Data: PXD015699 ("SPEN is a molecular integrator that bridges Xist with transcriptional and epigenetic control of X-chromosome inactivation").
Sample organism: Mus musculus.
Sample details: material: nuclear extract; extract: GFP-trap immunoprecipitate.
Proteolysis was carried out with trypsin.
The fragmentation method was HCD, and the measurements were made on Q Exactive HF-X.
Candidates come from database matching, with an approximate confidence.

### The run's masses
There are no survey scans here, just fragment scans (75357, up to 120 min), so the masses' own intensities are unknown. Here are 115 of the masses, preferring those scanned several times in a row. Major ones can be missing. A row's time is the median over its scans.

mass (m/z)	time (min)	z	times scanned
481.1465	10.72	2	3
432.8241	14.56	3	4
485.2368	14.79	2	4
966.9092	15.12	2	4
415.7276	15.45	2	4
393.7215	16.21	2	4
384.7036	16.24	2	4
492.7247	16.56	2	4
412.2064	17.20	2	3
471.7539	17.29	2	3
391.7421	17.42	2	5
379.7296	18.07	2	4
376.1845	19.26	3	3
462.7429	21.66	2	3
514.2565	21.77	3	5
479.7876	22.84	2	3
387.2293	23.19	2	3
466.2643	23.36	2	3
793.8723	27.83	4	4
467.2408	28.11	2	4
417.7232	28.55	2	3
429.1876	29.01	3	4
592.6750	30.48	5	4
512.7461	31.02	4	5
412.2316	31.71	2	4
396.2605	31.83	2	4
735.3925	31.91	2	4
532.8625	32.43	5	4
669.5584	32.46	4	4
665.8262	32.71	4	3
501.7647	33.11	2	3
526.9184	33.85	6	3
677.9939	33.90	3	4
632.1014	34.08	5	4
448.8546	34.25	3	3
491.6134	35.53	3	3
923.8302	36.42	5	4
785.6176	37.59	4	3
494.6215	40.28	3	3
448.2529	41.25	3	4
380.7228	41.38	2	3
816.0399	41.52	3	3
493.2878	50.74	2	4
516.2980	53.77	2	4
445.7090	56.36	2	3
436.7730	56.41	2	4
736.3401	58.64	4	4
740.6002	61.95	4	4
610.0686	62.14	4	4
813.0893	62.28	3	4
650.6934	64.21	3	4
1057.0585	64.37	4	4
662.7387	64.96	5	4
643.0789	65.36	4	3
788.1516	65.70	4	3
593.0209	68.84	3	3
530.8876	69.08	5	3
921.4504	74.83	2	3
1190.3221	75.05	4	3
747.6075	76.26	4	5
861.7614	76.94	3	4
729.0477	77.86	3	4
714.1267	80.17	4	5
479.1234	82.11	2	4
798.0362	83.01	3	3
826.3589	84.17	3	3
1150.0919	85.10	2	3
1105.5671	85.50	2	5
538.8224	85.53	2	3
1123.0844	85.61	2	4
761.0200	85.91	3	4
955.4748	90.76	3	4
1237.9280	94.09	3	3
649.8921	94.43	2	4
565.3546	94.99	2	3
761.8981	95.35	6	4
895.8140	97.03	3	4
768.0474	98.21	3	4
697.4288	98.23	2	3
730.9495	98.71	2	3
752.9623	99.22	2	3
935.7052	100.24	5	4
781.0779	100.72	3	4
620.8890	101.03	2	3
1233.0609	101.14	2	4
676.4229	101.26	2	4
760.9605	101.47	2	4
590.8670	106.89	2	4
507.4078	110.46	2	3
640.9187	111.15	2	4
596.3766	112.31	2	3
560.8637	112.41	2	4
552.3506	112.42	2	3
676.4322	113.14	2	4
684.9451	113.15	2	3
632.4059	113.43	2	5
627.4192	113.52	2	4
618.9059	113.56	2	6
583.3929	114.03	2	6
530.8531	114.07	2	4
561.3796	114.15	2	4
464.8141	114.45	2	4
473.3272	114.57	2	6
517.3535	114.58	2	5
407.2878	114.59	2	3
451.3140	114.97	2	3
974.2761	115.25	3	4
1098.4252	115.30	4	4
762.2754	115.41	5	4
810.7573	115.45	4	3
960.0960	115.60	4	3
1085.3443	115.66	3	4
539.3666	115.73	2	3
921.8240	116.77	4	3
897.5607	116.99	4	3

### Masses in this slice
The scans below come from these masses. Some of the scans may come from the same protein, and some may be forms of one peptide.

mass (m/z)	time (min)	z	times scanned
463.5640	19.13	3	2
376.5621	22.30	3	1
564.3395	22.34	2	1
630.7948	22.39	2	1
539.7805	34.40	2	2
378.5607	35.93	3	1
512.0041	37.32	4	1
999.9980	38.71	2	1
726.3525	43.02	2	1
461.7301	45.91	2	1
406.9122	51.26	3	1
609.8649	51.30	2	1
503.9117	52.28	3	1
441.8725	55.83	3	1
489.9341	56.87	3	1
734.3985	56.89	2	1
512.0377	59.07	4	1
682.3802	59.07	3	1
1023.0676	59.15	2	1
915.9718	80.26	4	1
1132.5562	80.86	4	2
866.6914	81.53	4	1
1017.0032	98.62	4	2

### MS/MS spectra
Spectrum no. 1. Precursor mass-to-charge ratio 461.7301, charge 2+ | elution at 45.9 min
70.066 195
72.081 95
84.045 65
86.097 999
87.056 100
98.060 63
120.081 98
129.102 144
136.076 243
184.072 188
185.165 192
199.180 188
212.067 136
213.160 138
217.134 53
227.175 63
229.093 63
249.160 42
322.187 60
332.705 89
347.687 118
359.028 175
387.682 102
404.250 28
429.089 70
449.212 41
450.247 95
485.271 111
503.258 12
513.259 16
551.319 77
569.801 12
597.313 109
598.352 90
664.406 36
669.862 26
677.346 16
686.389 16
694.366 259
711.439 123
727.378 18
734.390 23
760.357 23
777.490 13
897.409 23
Best candidate: NNPFQFR
Confidence: 95%
Lower-ranked matches: none
Source protein: Cleavage and polyadenylation specificity factor subunit 2 (Cpsf2, O35218)
Peaks accounted for: immonium P = 70.066 | immonium Q-NH3 = 84.045 | a1 = 87.056 | immonium F = 120.081 | b2-NH3 = 212.067 | b2 = 229.093 | y2 = 322.187 | y5++ = 347.687 | y3 = 450.247 | y4 = 597.313 | y5-NH3 = 677.346 | y5 = 694.366

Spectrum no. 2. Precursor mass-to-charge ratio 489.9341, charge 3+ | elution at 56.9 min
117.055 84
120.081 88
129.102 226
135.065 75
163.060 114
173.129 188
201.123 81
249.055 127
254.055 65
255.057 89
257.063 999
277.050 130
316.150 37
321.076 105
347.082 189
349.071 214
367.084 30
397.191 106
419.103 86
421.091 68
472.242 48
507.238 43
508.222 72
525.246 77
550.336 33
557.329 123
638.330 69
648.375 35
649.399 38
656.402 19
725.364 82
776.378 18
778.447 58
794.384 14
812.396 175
Best candidate: LKDSLVSSLQFCK
Confidence: 99%
Lower-ranked matches: none
Source protein: Cleavage and polyadenylation specificity factor subunit 2 (Cpsf2, O35218)
Peaks accounted for: immonium F = 120.081 | y1-H2O = 129.102 | internal DSL = 316.150 | y3 = 397.191 | y4-H2O = 507.238 | y4-NH3 = 508.222 | y4 = 525.246 | b5 = 557.329 | y5 = 638.330 | b6 = 656.402 | y6 = 725.364 | y7-H2O = 794.384 | y7 = 812.396

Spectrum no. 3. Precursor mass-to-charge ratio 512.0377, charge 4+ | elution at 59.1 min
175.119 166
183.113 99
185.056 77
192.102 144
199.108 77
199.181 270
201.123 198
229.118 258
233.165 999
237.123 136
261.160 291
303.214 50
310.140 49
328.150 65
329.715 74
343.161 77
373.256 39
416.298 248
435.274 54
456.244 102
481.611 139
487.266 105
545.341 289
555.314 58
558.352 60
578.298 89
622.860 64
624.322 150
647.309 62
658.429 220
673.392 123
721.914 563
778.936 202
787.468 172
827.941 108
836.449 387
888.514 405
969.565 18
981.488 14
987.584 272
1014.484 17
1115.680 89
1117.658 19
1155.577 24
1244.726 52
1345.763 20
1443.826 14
Best candidate: FLIDNPTEKVTEIELRK
Confidence: 99%
Lower-ranked matches: none
Source protein: Cleavage and polyadenylation specificity factor subunit 2 (Cpsf2, O35218)
Peaks accounted for: internal VT-H2O = 183.113 | internal PT = 199.108 | internal VT = 201.123 | internal ID = 229.118 | a2 = 233.165 | b2 = 261.160 | y2 = 303.214 | internal PTE-H2O = 310.140 | internal PTE = 328.150 | y5++ = 329.715 | internal IDN = 343.161 | y3 = 416.298 | internal LIDN = 456.244 | y12+++ = 481.611 | y4 = 545.341 | internal PTEKV = 555.314 | y10++ = 622.860 | y5 = 658.429 | y11++ = 673.392 | y12++ = 721.914 | y13++ = 778.936 | y6 = 787.468 | y14-NH3++ = 827.941 | y14++ = 836.449 | y7 = 888.514 | y8-H2O = 969.565 | y8 = 987.584 | y9 = 1115.680 | y10 = 1244.726 | y11 = 1345.763

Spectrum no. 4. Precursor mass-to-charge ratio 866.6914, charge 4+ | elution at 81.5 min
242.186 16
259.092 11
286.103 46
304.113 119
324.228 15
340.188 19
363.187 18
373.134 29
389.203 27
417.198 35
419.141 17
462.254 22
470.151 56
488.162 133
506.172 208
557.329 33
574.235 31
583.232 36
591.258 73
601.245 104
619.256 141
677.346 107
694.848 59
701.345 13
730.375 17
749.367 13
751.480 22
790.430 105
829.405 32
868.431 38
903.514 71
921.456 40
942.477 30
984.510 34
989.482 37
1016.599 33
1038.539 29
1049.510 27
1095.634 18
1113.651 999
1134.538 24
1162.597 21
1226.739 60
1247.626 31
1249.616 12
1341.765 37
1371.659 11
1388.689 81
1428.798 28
Best candidate: IKWDEYGEIIKPEDFLVPELQATEEEKSK
Confidence: 90%
Lower-ranked matches: none
Source protein: Cleavage and polyadenylation specificity factor subunit 2 (Cpsf2, O35218)
Peaks accounted for: b2 = 242.186 | y7-NH3++ = 417.198 | y12++ = 694.848 | y6 = 749.367 | y8 = 921.456 | b17++ = 1038.539 | y9 = 1049.510 | b9 = 1134.538 | y10 = 1162.597 | b10 = 1247.626 | y12-NH3 = 1371.659 | y12 = 1388.689
Probably mixed in: SDTSDIPLLLSQVESK (2+, m/z 866.45): b3 = 304.113 | y3 = 363.187 | y4 = 462.254 | b5 = 506.172 | b6 = 619.256 | y6 = 677.346 | y7 = 790.430 | y8 = 903.514 | b9 = 942.477 | y9 = 1016.599 | y10 = 1113.651 | y11 = 1226.739 | y12 = 1341.765 | y13 = 1428.798

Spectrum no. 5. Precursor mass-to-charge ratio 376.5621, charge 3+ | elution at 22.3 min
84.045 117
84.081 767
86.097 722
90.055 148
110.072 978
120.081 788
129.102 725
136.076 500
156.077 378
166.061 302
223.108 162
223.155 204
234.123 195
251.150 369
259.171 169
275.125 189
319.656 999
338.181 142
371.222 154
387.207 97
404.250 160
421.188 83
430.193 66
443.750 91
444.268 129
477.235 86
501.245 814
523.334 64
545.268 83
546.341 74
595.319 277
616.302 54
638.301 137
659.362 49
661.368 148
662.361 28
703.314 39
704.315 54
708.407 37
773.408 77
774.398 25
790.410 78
Best candidate: KIINQMKPR
Confidence: 90%
Lower-ranked matches: none
Source protein: Cleavage and polyadenylation specificity factor subunit 2 (Cpsf2, O35218)
Peaks accounted for: immonium Q-NH3 = 84.045 | immonium K-NH3 = 84.081 | immonium L/I = 86.097 | y6++ = 387.207 | y7++ = 443.750 | y5 = 659.362 | y6 = 773.408

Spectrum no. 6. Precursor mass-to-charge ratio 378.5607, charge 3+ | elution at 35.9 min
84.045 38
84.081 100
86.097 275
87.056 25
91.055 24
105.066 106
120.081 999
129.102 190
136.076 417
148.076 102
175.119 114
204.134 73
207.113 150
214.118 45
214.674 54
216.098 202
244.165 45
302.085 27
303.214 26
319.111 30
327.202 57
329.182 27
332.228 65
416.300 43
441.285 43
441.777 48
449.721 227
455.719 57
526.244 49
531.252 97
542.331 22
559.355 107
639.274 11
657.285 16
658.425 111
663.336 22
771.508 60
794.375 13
Best candidate: FSQIVNLKGK
Confidence: 99%
Lower-ranked matches: none
Source protein: Cleavage and polyadenylation specificity factor subunit 2 (Cpsf2, O35218)
Peaks accounted for: immonium Q-NH3 = 84.045 | immonium K-NH3 = 84.081 | immonium L/I = 86.097 | immonium N = 87.056 | immonium F = 120.081 | y1-H2O = 129.102 | y2 = 204.134 | a2 = 207.113 | internal VN = 214.118 | internal SQ = 216.098 | internal IVN = 327.202 | internal SQI = 329.182 | y3 = 332.228 | y8-NH3++ = 441.777 | y5-NH3 = 542.331 | y5 = 559.355 | y6 = 658.425 | y7 = 771.508

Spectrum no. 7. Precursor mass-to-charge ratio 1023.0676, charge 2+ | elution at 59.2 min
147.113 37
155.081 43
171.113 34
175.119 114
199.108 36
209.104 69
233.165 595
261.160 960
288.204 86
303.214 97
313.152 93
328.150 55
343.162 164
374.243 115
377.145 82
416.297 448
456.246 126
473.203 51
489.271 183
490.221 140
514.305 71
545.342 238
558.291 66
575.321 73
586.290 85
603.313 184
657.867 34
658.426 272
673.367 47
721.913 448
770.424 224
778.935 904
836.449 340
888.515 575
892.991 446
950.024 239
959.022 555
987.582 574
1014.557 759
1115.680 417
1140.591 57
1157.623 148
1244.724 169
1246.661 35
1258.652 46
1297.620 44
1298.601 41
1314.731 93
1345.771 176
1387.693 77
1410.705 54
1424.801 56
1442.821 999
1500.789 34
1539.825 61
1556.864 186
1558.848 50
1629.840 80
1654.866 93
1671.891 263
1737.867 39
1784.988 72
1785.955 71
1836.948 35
Same neutral mass as scan 3, at another charge and at about the same time. The peaks in common include scan 3's y7, y8, y9, y10, y11, y12++, y13++ and y14++.
Best candidate: FLIDNPTEKVTEIELRK
Confidence: 99%
Lower-ranked matches: none
Source protein: Cleavage and polyadenylation specificity factor subunit 2 (Cpsf2, O35218)
Peaks accounted for: y1 = 147.113 | internal PT-CO = 171.113 | internal PT = 199.108 | a2 = 233.165 | b2 = 261.160 | y2 = 303.214 | internal NPT = 313.152 | internal PTE = 328.150 | internal IDN = 343.162 | b3 = 374.243 | y3 = 416.297 | internal LIDN = 456.246 | b4 = 489.271 | y4 = 545.342 | a5 = 575.321 | b5-NH3 = 586.290 | b5 = 603.313 | y5 = 658.426 | y12++ = 721.913 | y13-NH3++ = 770.424 | y13++ = 778.935 | y14++ = 836.449 | y7 = 888.515 | y15++ = 892.991 | y8 = 987.582 | prec-NH3++ = 1014.557 | y9 = 1115.680 | b10-NH3 = 1140.591 | b10 = 1157.623 | y10 = 1244.724 | y11 = 1345.771 | y12-H2O = 1424.801 | y12 = 1442.821 | b13 = 1500.789 | y13-NH3 = 1539.825 | y13 = 1556.864 | b14 = 1629.840 | y14-NH3 = 1654.866 | y14 = 1671.891 | y15 = 1784.988

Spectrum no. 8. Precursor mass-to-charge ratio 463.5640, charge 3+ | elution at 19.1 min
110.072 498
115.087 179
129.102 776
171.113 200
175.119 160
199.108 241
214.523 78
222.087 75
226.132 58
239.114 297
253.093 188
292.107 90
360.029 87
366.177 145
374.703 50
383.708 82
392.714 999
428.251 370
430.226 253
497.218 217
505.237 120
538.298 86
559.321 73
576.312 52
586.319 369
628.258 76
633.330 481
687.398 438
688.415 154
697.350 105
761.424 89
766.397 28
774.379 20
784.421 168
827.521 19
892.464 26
Best candidate: HDLMMKGEGSRK
Confidence: 99%
Lower-ranked matches: none
Source protein: Cleavage and polyadenylation specificity factor subunit 2 (Cpsf2, O35218)
Peaks accounted for: immonium H = 110.072 | y1-H2O = 129.102 | b2 = 253.093 | b3 = 366.177 | b4 = 497.218 | y5 = 576.312 | b5 = 628.258 | y6 = 633.330 | y7 = 761.424 | y8 = 892.464

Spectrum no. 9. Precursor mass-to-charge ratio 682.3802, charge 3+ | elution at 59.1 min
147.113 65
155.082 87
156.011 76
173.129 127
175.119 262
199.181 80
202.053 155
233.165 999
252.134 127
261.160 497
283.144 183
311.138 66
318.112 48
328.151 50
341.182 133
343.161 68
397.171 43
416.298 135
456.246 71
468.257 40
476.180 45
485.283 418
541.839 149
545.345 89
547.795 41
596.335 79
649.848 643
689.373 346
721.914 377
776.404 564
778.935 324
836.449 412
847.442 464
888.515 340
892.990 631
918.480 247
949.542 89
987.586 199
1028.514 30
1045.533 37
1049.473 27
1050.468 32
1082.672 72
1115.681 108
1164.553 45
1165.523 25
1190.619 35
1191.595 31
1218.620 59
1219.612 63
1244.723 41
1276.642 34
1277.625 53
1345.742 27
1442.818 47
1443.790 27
The same neutral mass as scan 7, in a different charge state and at about the same time. Recurring here: that scan's y8, y9, y10, y12, y12++, y13++, y14++ and y15++.
Best candidate: FLIDNPTEKVTEIELRK
Confidence: 99%
Lower-ranked matches: none
Source protein: Cleavage and polyadenylation specificity factor subunit 2 (Cpsf2, O35218)
Peaks accounted for: y1 = 147.113 | a2 = 233.165 | b2 = 261.160 | internal PTE = 328.151 | internal IDN = 343.161 | y3 = 416.298 | internal LIDN = 456.246 | y4 = 545.345 | y12++ = 721.914 | y13++ = 778.935 | y14++ = 836.449 | y7 = 888.515 | y15++ = 892.990 | y16++ = 949.542 | y8 = 987.586 | y9 = 1115.681 | y10 = 1244.723 | y12 = 1442.818

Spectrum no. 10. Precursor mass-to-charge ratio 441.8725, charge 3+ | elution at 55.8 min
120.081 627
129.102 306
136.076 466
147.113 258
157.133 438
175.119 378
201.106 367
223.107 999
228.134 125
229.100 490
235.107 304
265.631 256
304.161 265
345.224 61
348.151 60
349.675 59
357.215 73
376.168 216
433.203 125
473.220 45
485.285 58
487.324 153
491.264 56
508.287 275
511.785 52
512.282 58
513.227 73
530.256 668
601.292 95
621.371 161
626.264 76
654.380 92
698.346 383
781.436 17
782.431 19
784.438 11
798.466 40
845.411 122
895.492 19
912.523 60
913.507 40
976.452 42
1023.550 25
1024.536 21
Best candidate: SYPMFPAPEER
Confidence: 99%
Lower-ranked matches: none
Source protein: Cleavage and polyadenylation specificity factor subunit 2 (Cpsf2, O35218)
Peaks accounted for: immonium F = 120.081 | immonium Y = 136.076 | y1 = 175.119 | internal PM-CO = 201.106 | a2 = 223.107 | internal PM = 229.100 | y4++ = 265.631 | y2 = 304.161 | b3 = 348.151 | y6++ = 349.675 | internal PMF = 376.168 | y3 = 433.203 | internal PMFP = 473.220 | y4-NH3 = 513.227 | y4 = 530.256 | y5 = 601.292 | b5 = 626.264 | y6 = 698.346 | y7 = 845.411 | y8 = 976.452

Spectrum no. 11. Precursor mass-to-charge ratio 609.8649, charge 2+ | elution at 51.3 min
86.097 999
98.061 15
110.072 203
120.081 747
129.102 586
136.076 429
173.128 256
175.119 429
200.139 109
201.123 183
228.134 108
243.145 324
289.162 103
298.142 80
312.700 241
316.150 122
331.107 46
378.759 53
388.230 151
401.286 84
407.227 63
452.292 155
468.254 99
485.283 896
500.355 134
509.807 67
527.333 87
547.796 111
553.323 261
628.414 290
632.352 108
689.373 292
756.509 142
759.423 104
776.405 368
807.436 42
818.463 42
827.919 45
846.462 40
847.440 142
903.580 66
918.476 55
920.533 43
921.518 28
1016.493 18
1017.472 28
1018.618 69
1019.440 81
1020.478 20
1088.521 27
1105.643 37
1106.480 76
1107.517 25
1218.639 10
Best candidate: LSDFKQVLLR
Confidence: 99%
Lower-ranked matches: none
Source protein: Cleavage and polyadenylation specificity factor subunit 2 (Cpsf2, O35218)
Peaks accounted for: immonium L/I = 86.097 | immonium F = 120.081 | a2 = 173.128 | y1 = 175.119 | internal QV-CO = 200.139 | b2 = 201.123 | internal QV = 228.134 | b3-H2O = 298.142 | b3 = 316.150 | y6++ = 378.759 | y3 = 401.286 | y7++ = 452.292 | y4 = 500.355 | y8++ = 509.807 | y9++ = 553.323 | y5 = 628.414 | y6 = 756.509 | y7 = 903.580 | y8 = 1018.618 | y9 = 1105.643

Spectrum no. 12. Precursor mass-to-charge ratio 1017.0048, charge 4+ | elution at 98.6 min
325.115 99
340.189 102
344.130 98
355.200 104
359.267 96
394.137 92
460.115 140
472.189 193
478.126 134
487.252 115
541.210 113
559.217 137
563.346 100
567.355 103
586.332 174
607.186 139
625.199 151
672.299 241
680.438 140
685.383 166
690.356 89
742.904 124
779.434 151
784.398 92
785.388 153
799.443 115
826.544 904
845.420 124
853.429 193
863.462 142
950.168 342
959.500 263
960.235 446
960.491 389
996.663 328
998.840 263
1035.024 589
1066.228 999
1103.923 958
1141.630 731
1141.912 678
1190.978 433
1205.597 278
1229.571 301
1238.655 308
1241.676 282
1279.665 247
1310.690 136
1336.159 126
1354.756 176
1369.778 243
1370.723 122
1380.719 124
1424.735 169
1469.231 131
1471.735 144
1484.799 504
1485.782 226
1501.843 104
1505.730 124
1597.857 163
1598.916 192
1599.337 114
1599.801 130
Best candidate: none found

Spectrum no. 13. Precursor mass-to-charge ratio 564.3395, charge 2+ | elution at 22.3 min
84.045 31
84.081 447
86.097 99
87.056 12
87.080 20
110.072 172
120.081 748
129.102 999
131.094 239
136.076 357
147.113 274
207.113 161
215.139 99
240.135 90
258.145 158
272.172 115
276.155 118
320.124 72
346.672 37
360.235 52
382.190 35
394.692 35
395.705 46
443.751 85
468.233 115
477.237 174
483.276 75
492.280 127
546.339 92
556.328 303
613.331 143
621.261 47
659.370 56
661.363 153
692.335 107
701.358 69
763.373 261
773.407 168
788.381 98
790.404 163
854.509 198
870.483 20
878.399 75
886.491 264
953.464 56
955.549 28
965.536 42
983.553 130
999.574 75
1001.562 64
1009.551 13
Same neutral mass as scan 5, at another charge and at about the same time. Recurring here: that scan's y5, y6 and y7++.
Best candidate: KIINQMKPR
Confidence: 90%
Lower-ranked matches: none
Source protein: Cleavage and polyadenylation specificity factor subunit 2 (Cpsf2, O35218)
Peaks accounted for: immonium Q-NH3 = 84.045 | immonium K-NH3 = 84.081 | immonium L/I = 86.097 | immonium N = 87.056 | y2 = 272.172 | y7++ = 443.751 | y5 = 659.370 | y6 = 773.407 | y7 = 886.491 | y8 = 999.574

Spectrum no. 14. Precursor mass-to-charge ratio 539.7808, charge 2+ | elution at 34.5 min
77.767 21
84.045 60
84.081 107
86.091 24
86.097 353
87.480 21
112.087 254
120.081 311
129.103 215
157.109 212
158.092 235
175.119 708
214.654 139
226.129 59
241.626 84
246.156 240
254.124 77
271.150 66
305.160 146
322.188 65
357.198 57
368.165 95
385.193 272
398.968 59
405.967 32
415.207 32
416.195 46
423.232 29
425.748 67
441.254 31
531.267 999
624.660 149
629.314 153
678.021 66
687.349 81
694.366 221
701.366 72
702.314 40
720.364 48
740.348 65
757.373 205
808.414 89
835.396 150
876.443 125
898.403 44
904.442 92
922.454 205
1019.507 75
Compared with scan 1, this peptide measures about 156.10 Da heavier. Recurring here: that scan's y2 and y5. Shifted by that mass: scan 1's b2 to 385.193 (b3 here).
Best candidate: RNNPFQFR
Confidence: 99%
Lower-ranked matches: none
Source protein: Cleavage and polyadenylation specificity factor subunit 2 (Cpsf2, O35218)
Peaks accounted for: immonium Q-NH3 = 84.045 | immonium R-NH3 = 112.087 | immonium F = 120.081 | y1-H2O = 157.109 | y1-NH3 = 158.092 | y1 = 175.119 | b4++ = 241.626 | b2-NH3 = 254.124 | b2 = 271.150 | y2-NH3 = 305.160 | y2 = 322.188 | a3 = 357.198 | b3-NH3 = 368.165 | b3 = 385.193 | prec-NH3++ = 531.267 | b5 = 629.314 | y5 = 694.366 | b6-NH3 = 740.348 | b6 = 757.373 | y6 = 808.414 | a7 = 876.443 | b7 = 904.442 | y7 = 922.454

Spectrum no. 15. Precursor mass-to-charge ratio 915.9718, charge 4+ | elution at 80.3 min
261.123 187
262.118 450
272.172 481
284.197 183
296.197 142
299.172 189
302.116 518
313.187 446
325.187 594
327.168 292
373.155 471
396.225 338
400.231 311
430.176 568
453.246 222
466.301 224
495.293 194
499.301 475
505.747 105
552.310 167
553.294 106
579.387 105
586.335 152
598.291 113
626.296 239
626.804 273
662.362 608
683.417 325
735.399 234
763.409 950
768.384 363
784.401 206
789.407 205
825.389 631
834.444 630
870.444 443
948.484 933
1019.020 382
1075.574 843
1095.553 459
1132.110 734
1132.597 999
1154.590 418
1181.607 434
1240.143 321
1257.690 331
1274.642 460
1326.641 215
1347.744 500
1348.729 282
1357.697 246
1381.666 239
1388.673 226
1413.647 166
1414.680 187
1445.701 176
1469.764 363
Best candidate: REIHLNGCSLEMLSRPSLLITDSFNATYVQPR
Confidence: 99%
Lower-ranked matches: none
Source protein: Cleavage and polyadenylation specificity factor subunit 2 (Cpsf2, O35218)
Peaks accounted for: internal FN = 262.118 | y2 = 272.172 | b5++ = 325.187 | y3 = 400.231 | y4 = 499.301 | b9++ = 505.747 | b11++ = 626.804 | y5 = 662.362 | b6 = 763.409 | y7 = 834.444 | b15++ = 870.444 | y8 = 948.484 | b18++ = 1019.020 | b19++ = 1075.574 | y9 = 1095.553 | b20++ = 1132.110 | b22++ = 1240.143 | b23-H2O++ = 1274.642

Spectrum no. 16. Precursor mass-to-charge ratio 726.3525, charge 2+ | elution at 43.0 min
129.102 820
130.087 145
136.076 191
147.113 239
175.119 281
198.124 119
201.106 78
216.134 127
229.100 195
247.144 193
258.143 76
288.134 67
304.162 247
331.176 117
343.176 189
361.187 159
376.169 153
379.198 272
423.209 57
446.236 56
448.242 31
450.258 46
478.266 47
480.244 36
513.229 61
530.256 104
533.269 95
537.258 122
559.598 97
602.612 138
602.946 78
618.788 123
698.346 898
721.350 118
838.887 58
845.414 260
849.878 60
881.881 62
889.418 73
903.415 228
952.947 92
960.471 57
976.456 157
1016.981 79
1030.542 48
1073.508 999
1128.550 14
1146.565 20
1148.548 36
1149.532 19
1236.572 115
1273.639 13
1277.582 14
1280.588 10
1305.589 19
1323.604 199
Relative to scan 10, this peptide measures about 128.09 Da heavier. The peaks in common include scan 10's y1, y2, y4, y6, y7 and y8.
Best candidate: KSYPMFPAPEER
Confidence: 99%
Lower-ranked matches: none
Source protein: Cleavage and polyadenylation specificity factor subunit 2 (Cpsf2, O35218)
Peaks accounted for: immonium Y = 136.076 | y1 = 175.119 | b2-H2O = 198.124 | internal PM-CO = 201.106 | b2 = 216.134 | internal PM = 229.100 | y2 = 304.162 | b3-H2O = 361.187 | internal PMF = 376.169 | b3 = 379.198 | y7++ = 423.209 | y4-NH3 = 513.229 | y4 = 530.256 | y9++ = 537.258 | y10++ = 618.788 | y6 = 698.346 | y7 = 845.414 | y8 = 976.456 | y9 = 1073.508 | b10 = 1148.548 | y10 = 1236.572 | b11 = 1277.582 | y11-H2O = 1305.589 | y11 = 1323.604

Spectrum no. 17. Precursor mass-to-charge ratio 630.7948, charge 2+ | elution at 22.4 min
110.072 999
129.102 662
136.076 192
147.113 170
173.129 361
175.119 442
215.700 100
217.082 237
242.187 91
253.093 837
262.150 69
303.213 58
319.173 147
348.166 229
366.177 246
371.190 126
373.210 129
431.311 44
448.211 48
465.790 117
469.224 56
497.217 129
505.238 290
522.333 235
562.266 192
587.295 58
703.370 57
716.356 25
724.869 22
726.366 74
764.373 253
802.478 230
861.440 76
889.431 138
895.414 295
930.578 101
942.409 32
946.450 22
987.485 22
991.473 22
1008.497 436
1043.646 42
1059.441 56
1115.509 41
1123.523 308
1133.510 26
Compared with scan 8, this peptide measures about 128.10 Da lighter. Recurring here: that scan's b2, b3 and b4. Moved by the same mass: scan 8's y5 to 448.211 (y4 here), y6 to 505.238 (y5 here), y8 to 764.373 (y7 here).
Best candidate: HDLMMKGEGSR
Confidence: 99%
Lower-ranked matches: none
Source protein: Cleavage and polyadenylation specificity factor subunit 2 (Cpsf2, O35218)
Peaks accounted for: immonium H = 110.072 | y1 = 175.119 | b2 = 253.093 | y2 = 262.150 | y3 = 319.173 | b3-H2O = 348.166 | b3 = 366.177 | y4 = 448.211 | a4 = 469.224 | b4 = 497.217 | y5 = 505.238 | y10++ = 562.266 | y7 = 764.373 | y8 = 895.414 | b8 = 942.409 | y9-NH3 = 991.473 | y9 = 1008.497 | y10 = 1123.523

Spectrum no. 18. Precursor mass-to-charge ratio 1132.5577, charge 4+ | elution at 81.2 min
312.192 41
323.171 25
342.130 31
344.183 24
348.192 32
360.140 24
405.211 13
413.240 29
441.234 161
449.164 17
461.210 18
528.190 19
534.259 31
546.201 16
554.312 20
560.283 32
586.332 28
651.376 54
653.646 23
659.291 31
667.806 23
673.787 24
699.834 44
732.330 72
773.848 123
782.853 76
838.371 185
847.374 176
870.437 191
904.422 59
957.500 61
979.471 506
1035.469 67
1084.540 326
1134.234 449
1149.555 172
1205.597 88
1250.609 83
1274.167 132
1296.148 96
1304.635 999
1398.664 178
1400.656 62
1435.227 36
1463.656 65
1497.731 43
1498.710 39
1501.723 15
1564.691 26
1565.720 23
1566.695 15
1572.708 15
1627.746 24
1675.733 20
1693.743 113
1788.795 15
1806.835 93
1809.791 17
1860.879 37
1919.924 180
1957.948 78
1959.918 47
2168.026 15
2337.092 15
Best candidate: SLFGEDEKELGEETEIIPTLEPLPPHEVPGHQSVFMNEPR
Confidence: 90%
Lower-ranked matches: none
Source protein: Cleavage and polyadenylation specificity factor subunit 2 (Cpsf2, O35218)
Peaks accounted for: internal IPT = 312.192 | internal EET-H2O = 342.130 | internal TEI = 344.183 | b3 = 348.192 | internal EET = 360.140 | b4 = 405.211 | internal PTLE = 441.234 | internal FGED = 449.164 | b5 = 534.259 | internal PPHEV = 560.283 | b12-NH3++ = 659.291 | b12++ = 667.806 | y12++ = 699.834 | b13++ = 732.330 | b14-H2O++ = 773.848 | b14++ = 782.853 | b15-H2O++ = 838.371 | b15++ = 847.374 | y8 = 979.471 | b9 = 1035.469 | y19++ = 1084.540 | y21++ = 1205.597 | y33+++ = 1250.609 | y23-NH3++ = 1296.148 | y23++ = 1304.635 | y12 = 1398.664 | b13 = 1463.656 | y13 = 1497.731 | b14 = 1564.691 | b15-H2O = 1675.733 | b15 = 1693.743 | b16-H2O = 1788.795 | b16 = 1806.835 | y16 = 1860.879 | b17 = 1919.924 | y17 = 1957.948 | b39-H2O++ = 2168.026

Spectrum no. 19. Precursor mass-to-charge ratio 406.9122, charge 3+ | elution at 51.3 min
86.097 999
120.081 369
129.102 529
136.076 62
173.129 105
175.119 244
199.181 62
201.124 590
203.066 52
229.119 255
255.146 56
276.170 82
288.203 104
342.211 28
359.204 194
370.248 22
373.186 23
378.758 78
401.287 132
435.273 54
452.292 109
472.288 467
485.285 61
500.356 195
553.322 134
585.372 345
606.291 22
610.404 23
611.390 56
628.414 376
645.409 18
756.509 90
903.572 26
The same neutral mass as scan 11, at another charge and at about the same time. The peaks in common include scan 11's y3, y4, y5, y6, y6++, y7, y7++ and y9++.
Best candidate: LSDFKQVLLR
Confidence: 99%
Lower-ranked matches: none
Source protein: Cleavage and polyadenylation specificity factor subunit 2 (Cpsf2, O35218)
Peaks accounted for: immonium L/I = 86.097 | immonium F = 120.081 | a2 = 173.129 | y1 = 175.119 | b2 = 201.124 | internal SD = 203.066 | internal FK = 276.170 | y2 = 288.203 | y6-NH3++ = 370.248 | y6++ = 378.758 | y3 = 401.287 | y7++ = 452.292 | y4 = 500.356 | y9++ = 553.322 | y5-NH3 = 611.390 | y5 = 628.414 | y6 = 756.509 | y7 = 903.572

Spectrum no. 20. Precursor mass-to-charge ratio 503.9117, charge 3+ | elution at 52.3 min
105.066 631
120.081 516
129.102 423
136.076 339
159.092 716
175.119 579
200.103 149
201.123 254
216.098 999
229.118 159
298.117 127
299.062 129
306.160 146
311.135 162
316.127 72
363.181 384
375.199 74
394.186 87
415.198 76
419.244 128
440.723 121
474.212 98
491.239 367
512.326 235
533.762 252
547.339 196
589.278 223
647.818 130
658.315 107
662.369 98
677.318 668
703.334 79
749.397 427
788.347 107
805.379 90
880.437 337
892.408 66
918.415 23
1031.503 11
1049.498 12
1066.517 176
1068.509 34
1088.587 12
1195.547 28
Best candidate: SQVEWMSDKLMR
Confidence: 99%
Lower-ranked matches: none
Source protein: Cleavage and polyadenylation specificity factor subunit 2 (Cpsf2, O35218)
Peaks accounted for: immonium W = 159.092 | y1 = 175.119 | internal VE-CO = 201.123 | b2 = 216.098 | internal VE = 229.118 | internal EW-H2O = 298.117 | y2 = 306.160 | internal EW = 316.127 | y6++ = 375.199 | internal VEW = 415.198 | y3 = 419.244 | y7++ = 440.723 | y8++ = 533.762 | y4 = 547.339 | y9-H2O++ = 589.278 | y10++ = 647.818 | y5 = 662.369 | y11-NH3++ = 703.334 | y6 = 749.397 | y7 = 880.437 | y8-NH3 = 1049.498 | y8 = 1066.517

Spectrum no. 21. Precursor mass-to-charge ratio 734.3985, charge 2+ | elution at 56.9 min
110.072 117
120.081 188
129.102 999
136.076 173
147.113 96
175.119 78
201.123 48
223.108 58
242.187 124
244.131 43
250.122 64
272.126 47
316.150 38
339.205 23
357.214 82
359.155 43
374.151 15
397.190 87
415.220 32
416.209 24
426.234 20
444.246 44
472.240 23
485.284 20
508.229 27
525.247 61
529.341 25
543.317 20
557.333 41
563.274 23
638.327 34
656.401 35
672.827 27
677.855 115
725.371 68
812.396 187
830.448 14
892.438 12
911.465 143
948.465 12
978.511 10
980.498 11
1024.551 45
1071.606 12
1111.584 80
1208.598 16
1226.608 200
Same neutral mass as scan 2, in a different charge state and at about the same time. Shared peaks include scan 2's b5, b6, y3, y4, y5, y6 and y7.
Best candidate: LKDSLVSSLQFCK
Confidence: 99%
Lower-ranked matches: none
Source protein: Cleavage and polyadenylation specificity factor subunit 2 (Cpsf2, O35218)
Peaks accounted for: immonium F = 120.081 | y1-H2O = 129.102 | y1 = 147.113 | internal SL = 201.123 | b2 = 242.187 | internal KD = 244.131 | y2 = 250.122 | internal DSL = 316.150 | b3-H2O = 339.205 | b3 = 357.214 | y3 = 397.190 | internal DSLV = 415.220 | b4-H2O = 426.234 | b4 = 444.246 | y4-NH3 = 508.229 | y4 = 525.247 | b5 = 557.333 | y5 = 638.327 | b6 = 656.401 | y12++ = 677.855 | y6 = 725.371 | y7 = 812.396 | y8 = 911.465 | y9 = 1024.551 | b10 = 1071.606 | y10 = 1111.584 | y11-H2O = 1208.598 | y11 = 1226.608

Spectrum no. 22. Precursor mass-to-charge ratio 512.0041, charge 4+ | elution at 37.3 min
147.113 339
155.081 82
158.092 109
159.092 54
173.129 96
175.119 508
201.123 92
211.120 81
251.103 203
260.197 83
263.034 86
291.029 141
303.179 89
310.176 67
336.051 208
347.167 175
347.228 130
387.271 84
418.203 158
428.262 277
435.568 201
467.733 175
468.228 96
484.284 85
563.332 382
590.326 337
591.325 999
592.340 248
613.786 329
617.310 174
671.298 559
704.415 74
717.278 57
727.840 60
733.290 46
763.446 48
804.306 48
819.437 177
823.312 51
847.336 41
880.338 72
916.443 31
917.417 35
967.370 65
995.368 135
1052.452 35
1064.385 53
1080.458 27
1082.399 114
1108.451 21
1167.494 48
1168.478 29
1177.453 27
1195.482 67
Best candidate: ARVTYIDYEGRSDGDSIK
Confidence: 90%
Lower-ranked matches: none
Source protein: Cleavage and polyadenylation specificity factor subunit 2 (Cpsf2, O35218)
Peaks accounted for: y1 = 147.113 | internal VT-CO = 173.129 | internal VT = 201.123 | b2-NH3 = 211.120 | y2 = 260.197 | y3 = 347.228 | b4 = 428.262 | y9++ = 467.733 | a5 = 563.332 | b5 = 591.325 | y11++ = 613.786 | y12++ = 671.298 | b6 = 704.415 | y13++ = 727.840 | b7 = 819.437 | y9-H2O = 916.443

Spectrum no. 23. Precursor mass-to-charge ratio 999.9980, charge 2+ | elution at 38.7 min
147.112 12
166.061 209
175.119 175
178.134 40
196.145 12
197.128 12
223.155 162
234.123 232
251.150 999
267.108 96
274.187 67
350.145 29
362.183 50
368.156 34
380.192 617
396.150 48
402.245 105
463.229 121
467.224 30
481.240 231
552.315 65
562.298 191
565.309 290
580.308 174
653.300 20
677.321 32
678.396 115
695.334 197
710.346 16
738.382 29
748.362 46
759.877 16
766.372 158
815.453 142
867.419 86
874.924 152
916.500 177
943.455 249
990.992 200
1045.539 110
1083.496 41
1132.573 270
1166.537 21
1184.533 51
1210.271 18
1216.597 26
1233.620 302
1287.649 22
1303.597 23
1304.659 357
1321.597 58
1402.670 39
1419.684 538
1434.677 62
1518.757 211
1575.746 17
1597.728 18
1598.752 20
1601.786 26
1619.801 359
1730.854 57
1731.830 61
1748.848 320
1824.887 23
Best candidate: LHETVDATSETHIYQVR
Confidence: 99%
Lower-ranked matches: none
Source protein: Cleavage and polyadenylation specificity factor subunit 2 (Cpsf2, O35218)
Peaks accounted for: y1 = 175.119 | a2 = 223.155 | b2 = 251.150 | internal HE = 267.108 | y2 = 274.187 | internal HET-H2O = 350.145 | b3-H2O = 362.183 | internal HET = 368.156 | b3 = 380.192 | y3 = 402.245 | b4-H2O = 463.229 | internal HETV = 467.224 | b4 = 481.240 | a5 = 552.315 | b5-H2O = 562.298 | y4 = 565.309 | b5 = 580.308 | b6-H2O = 677.321 | y5 = 678.396 | b6 = 695.334 | y12++ = 710.346 | a7 = 738.382 | b7-H2O = 748.362 | y13++ = 759.877 | b7 = 766.372 | y6 = 815.453 | b8 = 867.419 | y15++ = 874.924 | y7 = 916.500 | y16++ = 943.455 | prec-H2O++ = 990.992 | y8 = 1045.539 | b10 = 1083.496 | y9 = 1132.573 | b11-H2O = 1166.537 | b11 = 1184.533 | y10-NH3 = 1216.597 | y10 = 1233.620 | b12-H2O = 1303.597 | y11 = 1304.659 | b12 = 1321.597 | y12-NH3 = 1402.670 | y12 = 1419.684 | b13 = 1434.677 | y13 = 1518.757 | y14-H2O = 1601.786 | y14 = 1619.801 | y15-NH3 = 1731.830 | y15 = 1748.848 | b16 = 1824.887

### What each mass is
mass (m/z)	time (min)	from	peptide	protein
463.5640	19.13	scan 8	HDLMMKGEGSRK	Cpsf2
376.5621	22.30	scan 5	KIINQMKPR	Cpsf2
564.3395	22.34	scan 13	KIINQMKPR	Cpsf2
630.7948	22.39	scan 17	HDLMMKGEGSR	Cpsf2
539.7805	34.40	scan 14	RNNPFQFR	Cpsf2
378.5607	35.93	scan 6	FSQIVNLKGK	Cpsf2
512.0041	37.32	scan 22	ARVTYIDYEGRSDGDSIK	Cpsf2
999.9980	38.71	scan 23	LHETVDATSETHIYQVR	Cpsf2
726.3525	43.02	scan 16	KSYPMFPAPEER	Cpsf2
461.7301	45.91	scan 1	NNPFQFR	Cpsf2
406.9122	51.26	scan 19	LSDFKQVLLR	Cpsf2
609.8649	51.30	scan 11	LSDFKQVLLR	Cpsf2
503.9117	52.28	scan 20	SQVEWMSDKLMR	Cpsf2
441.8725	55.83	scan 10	SYPMFPAPEER	Cpsf2
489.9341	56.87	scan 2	LKDSLVSSLQFCK	Cpsf2
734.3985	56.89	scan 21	LKDSLVSSLQFCK	Cpsf2
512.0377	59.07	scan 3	FLIDNPTEKVTEIELRK	Cpsf2
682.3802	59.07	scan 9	FLIDNPTEKVTEIELRK	Cpsf2
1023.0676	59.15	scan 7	FLIDNPTEKVTEIELRK	Cpsf2
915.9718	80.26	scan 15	REIHLNGCSLEMLSRPSLLITDSFNATYVQPR	Cpsf2
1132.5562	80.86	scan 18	SLFGEDEKELGEETEIIPTLEPLPPHEVPGHQSVFMNEPR	Cpsf2
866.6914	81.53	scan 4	IKWDEYGEIIKPEDFLVPELQATEEEKSK	Cpsf2
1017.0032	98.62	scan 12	unknown	-

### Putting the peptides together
- Scans 1, 2, 3, 4, 5, 6, 7, 8, 9, 10, 11, 13, 14, 15, 16, 17, 18, 19, 20, 21, 22 and 23: 17 peptides of Cleavage and polyadenylation specificity factor subunit 2 (Cpsf2, O35218). These scans cover residues 131-140, 180-211, 282-293, 299-306, 367-383, 439-450, 459-499, 533-559, 593-622 and 681-730 of its 782 residues.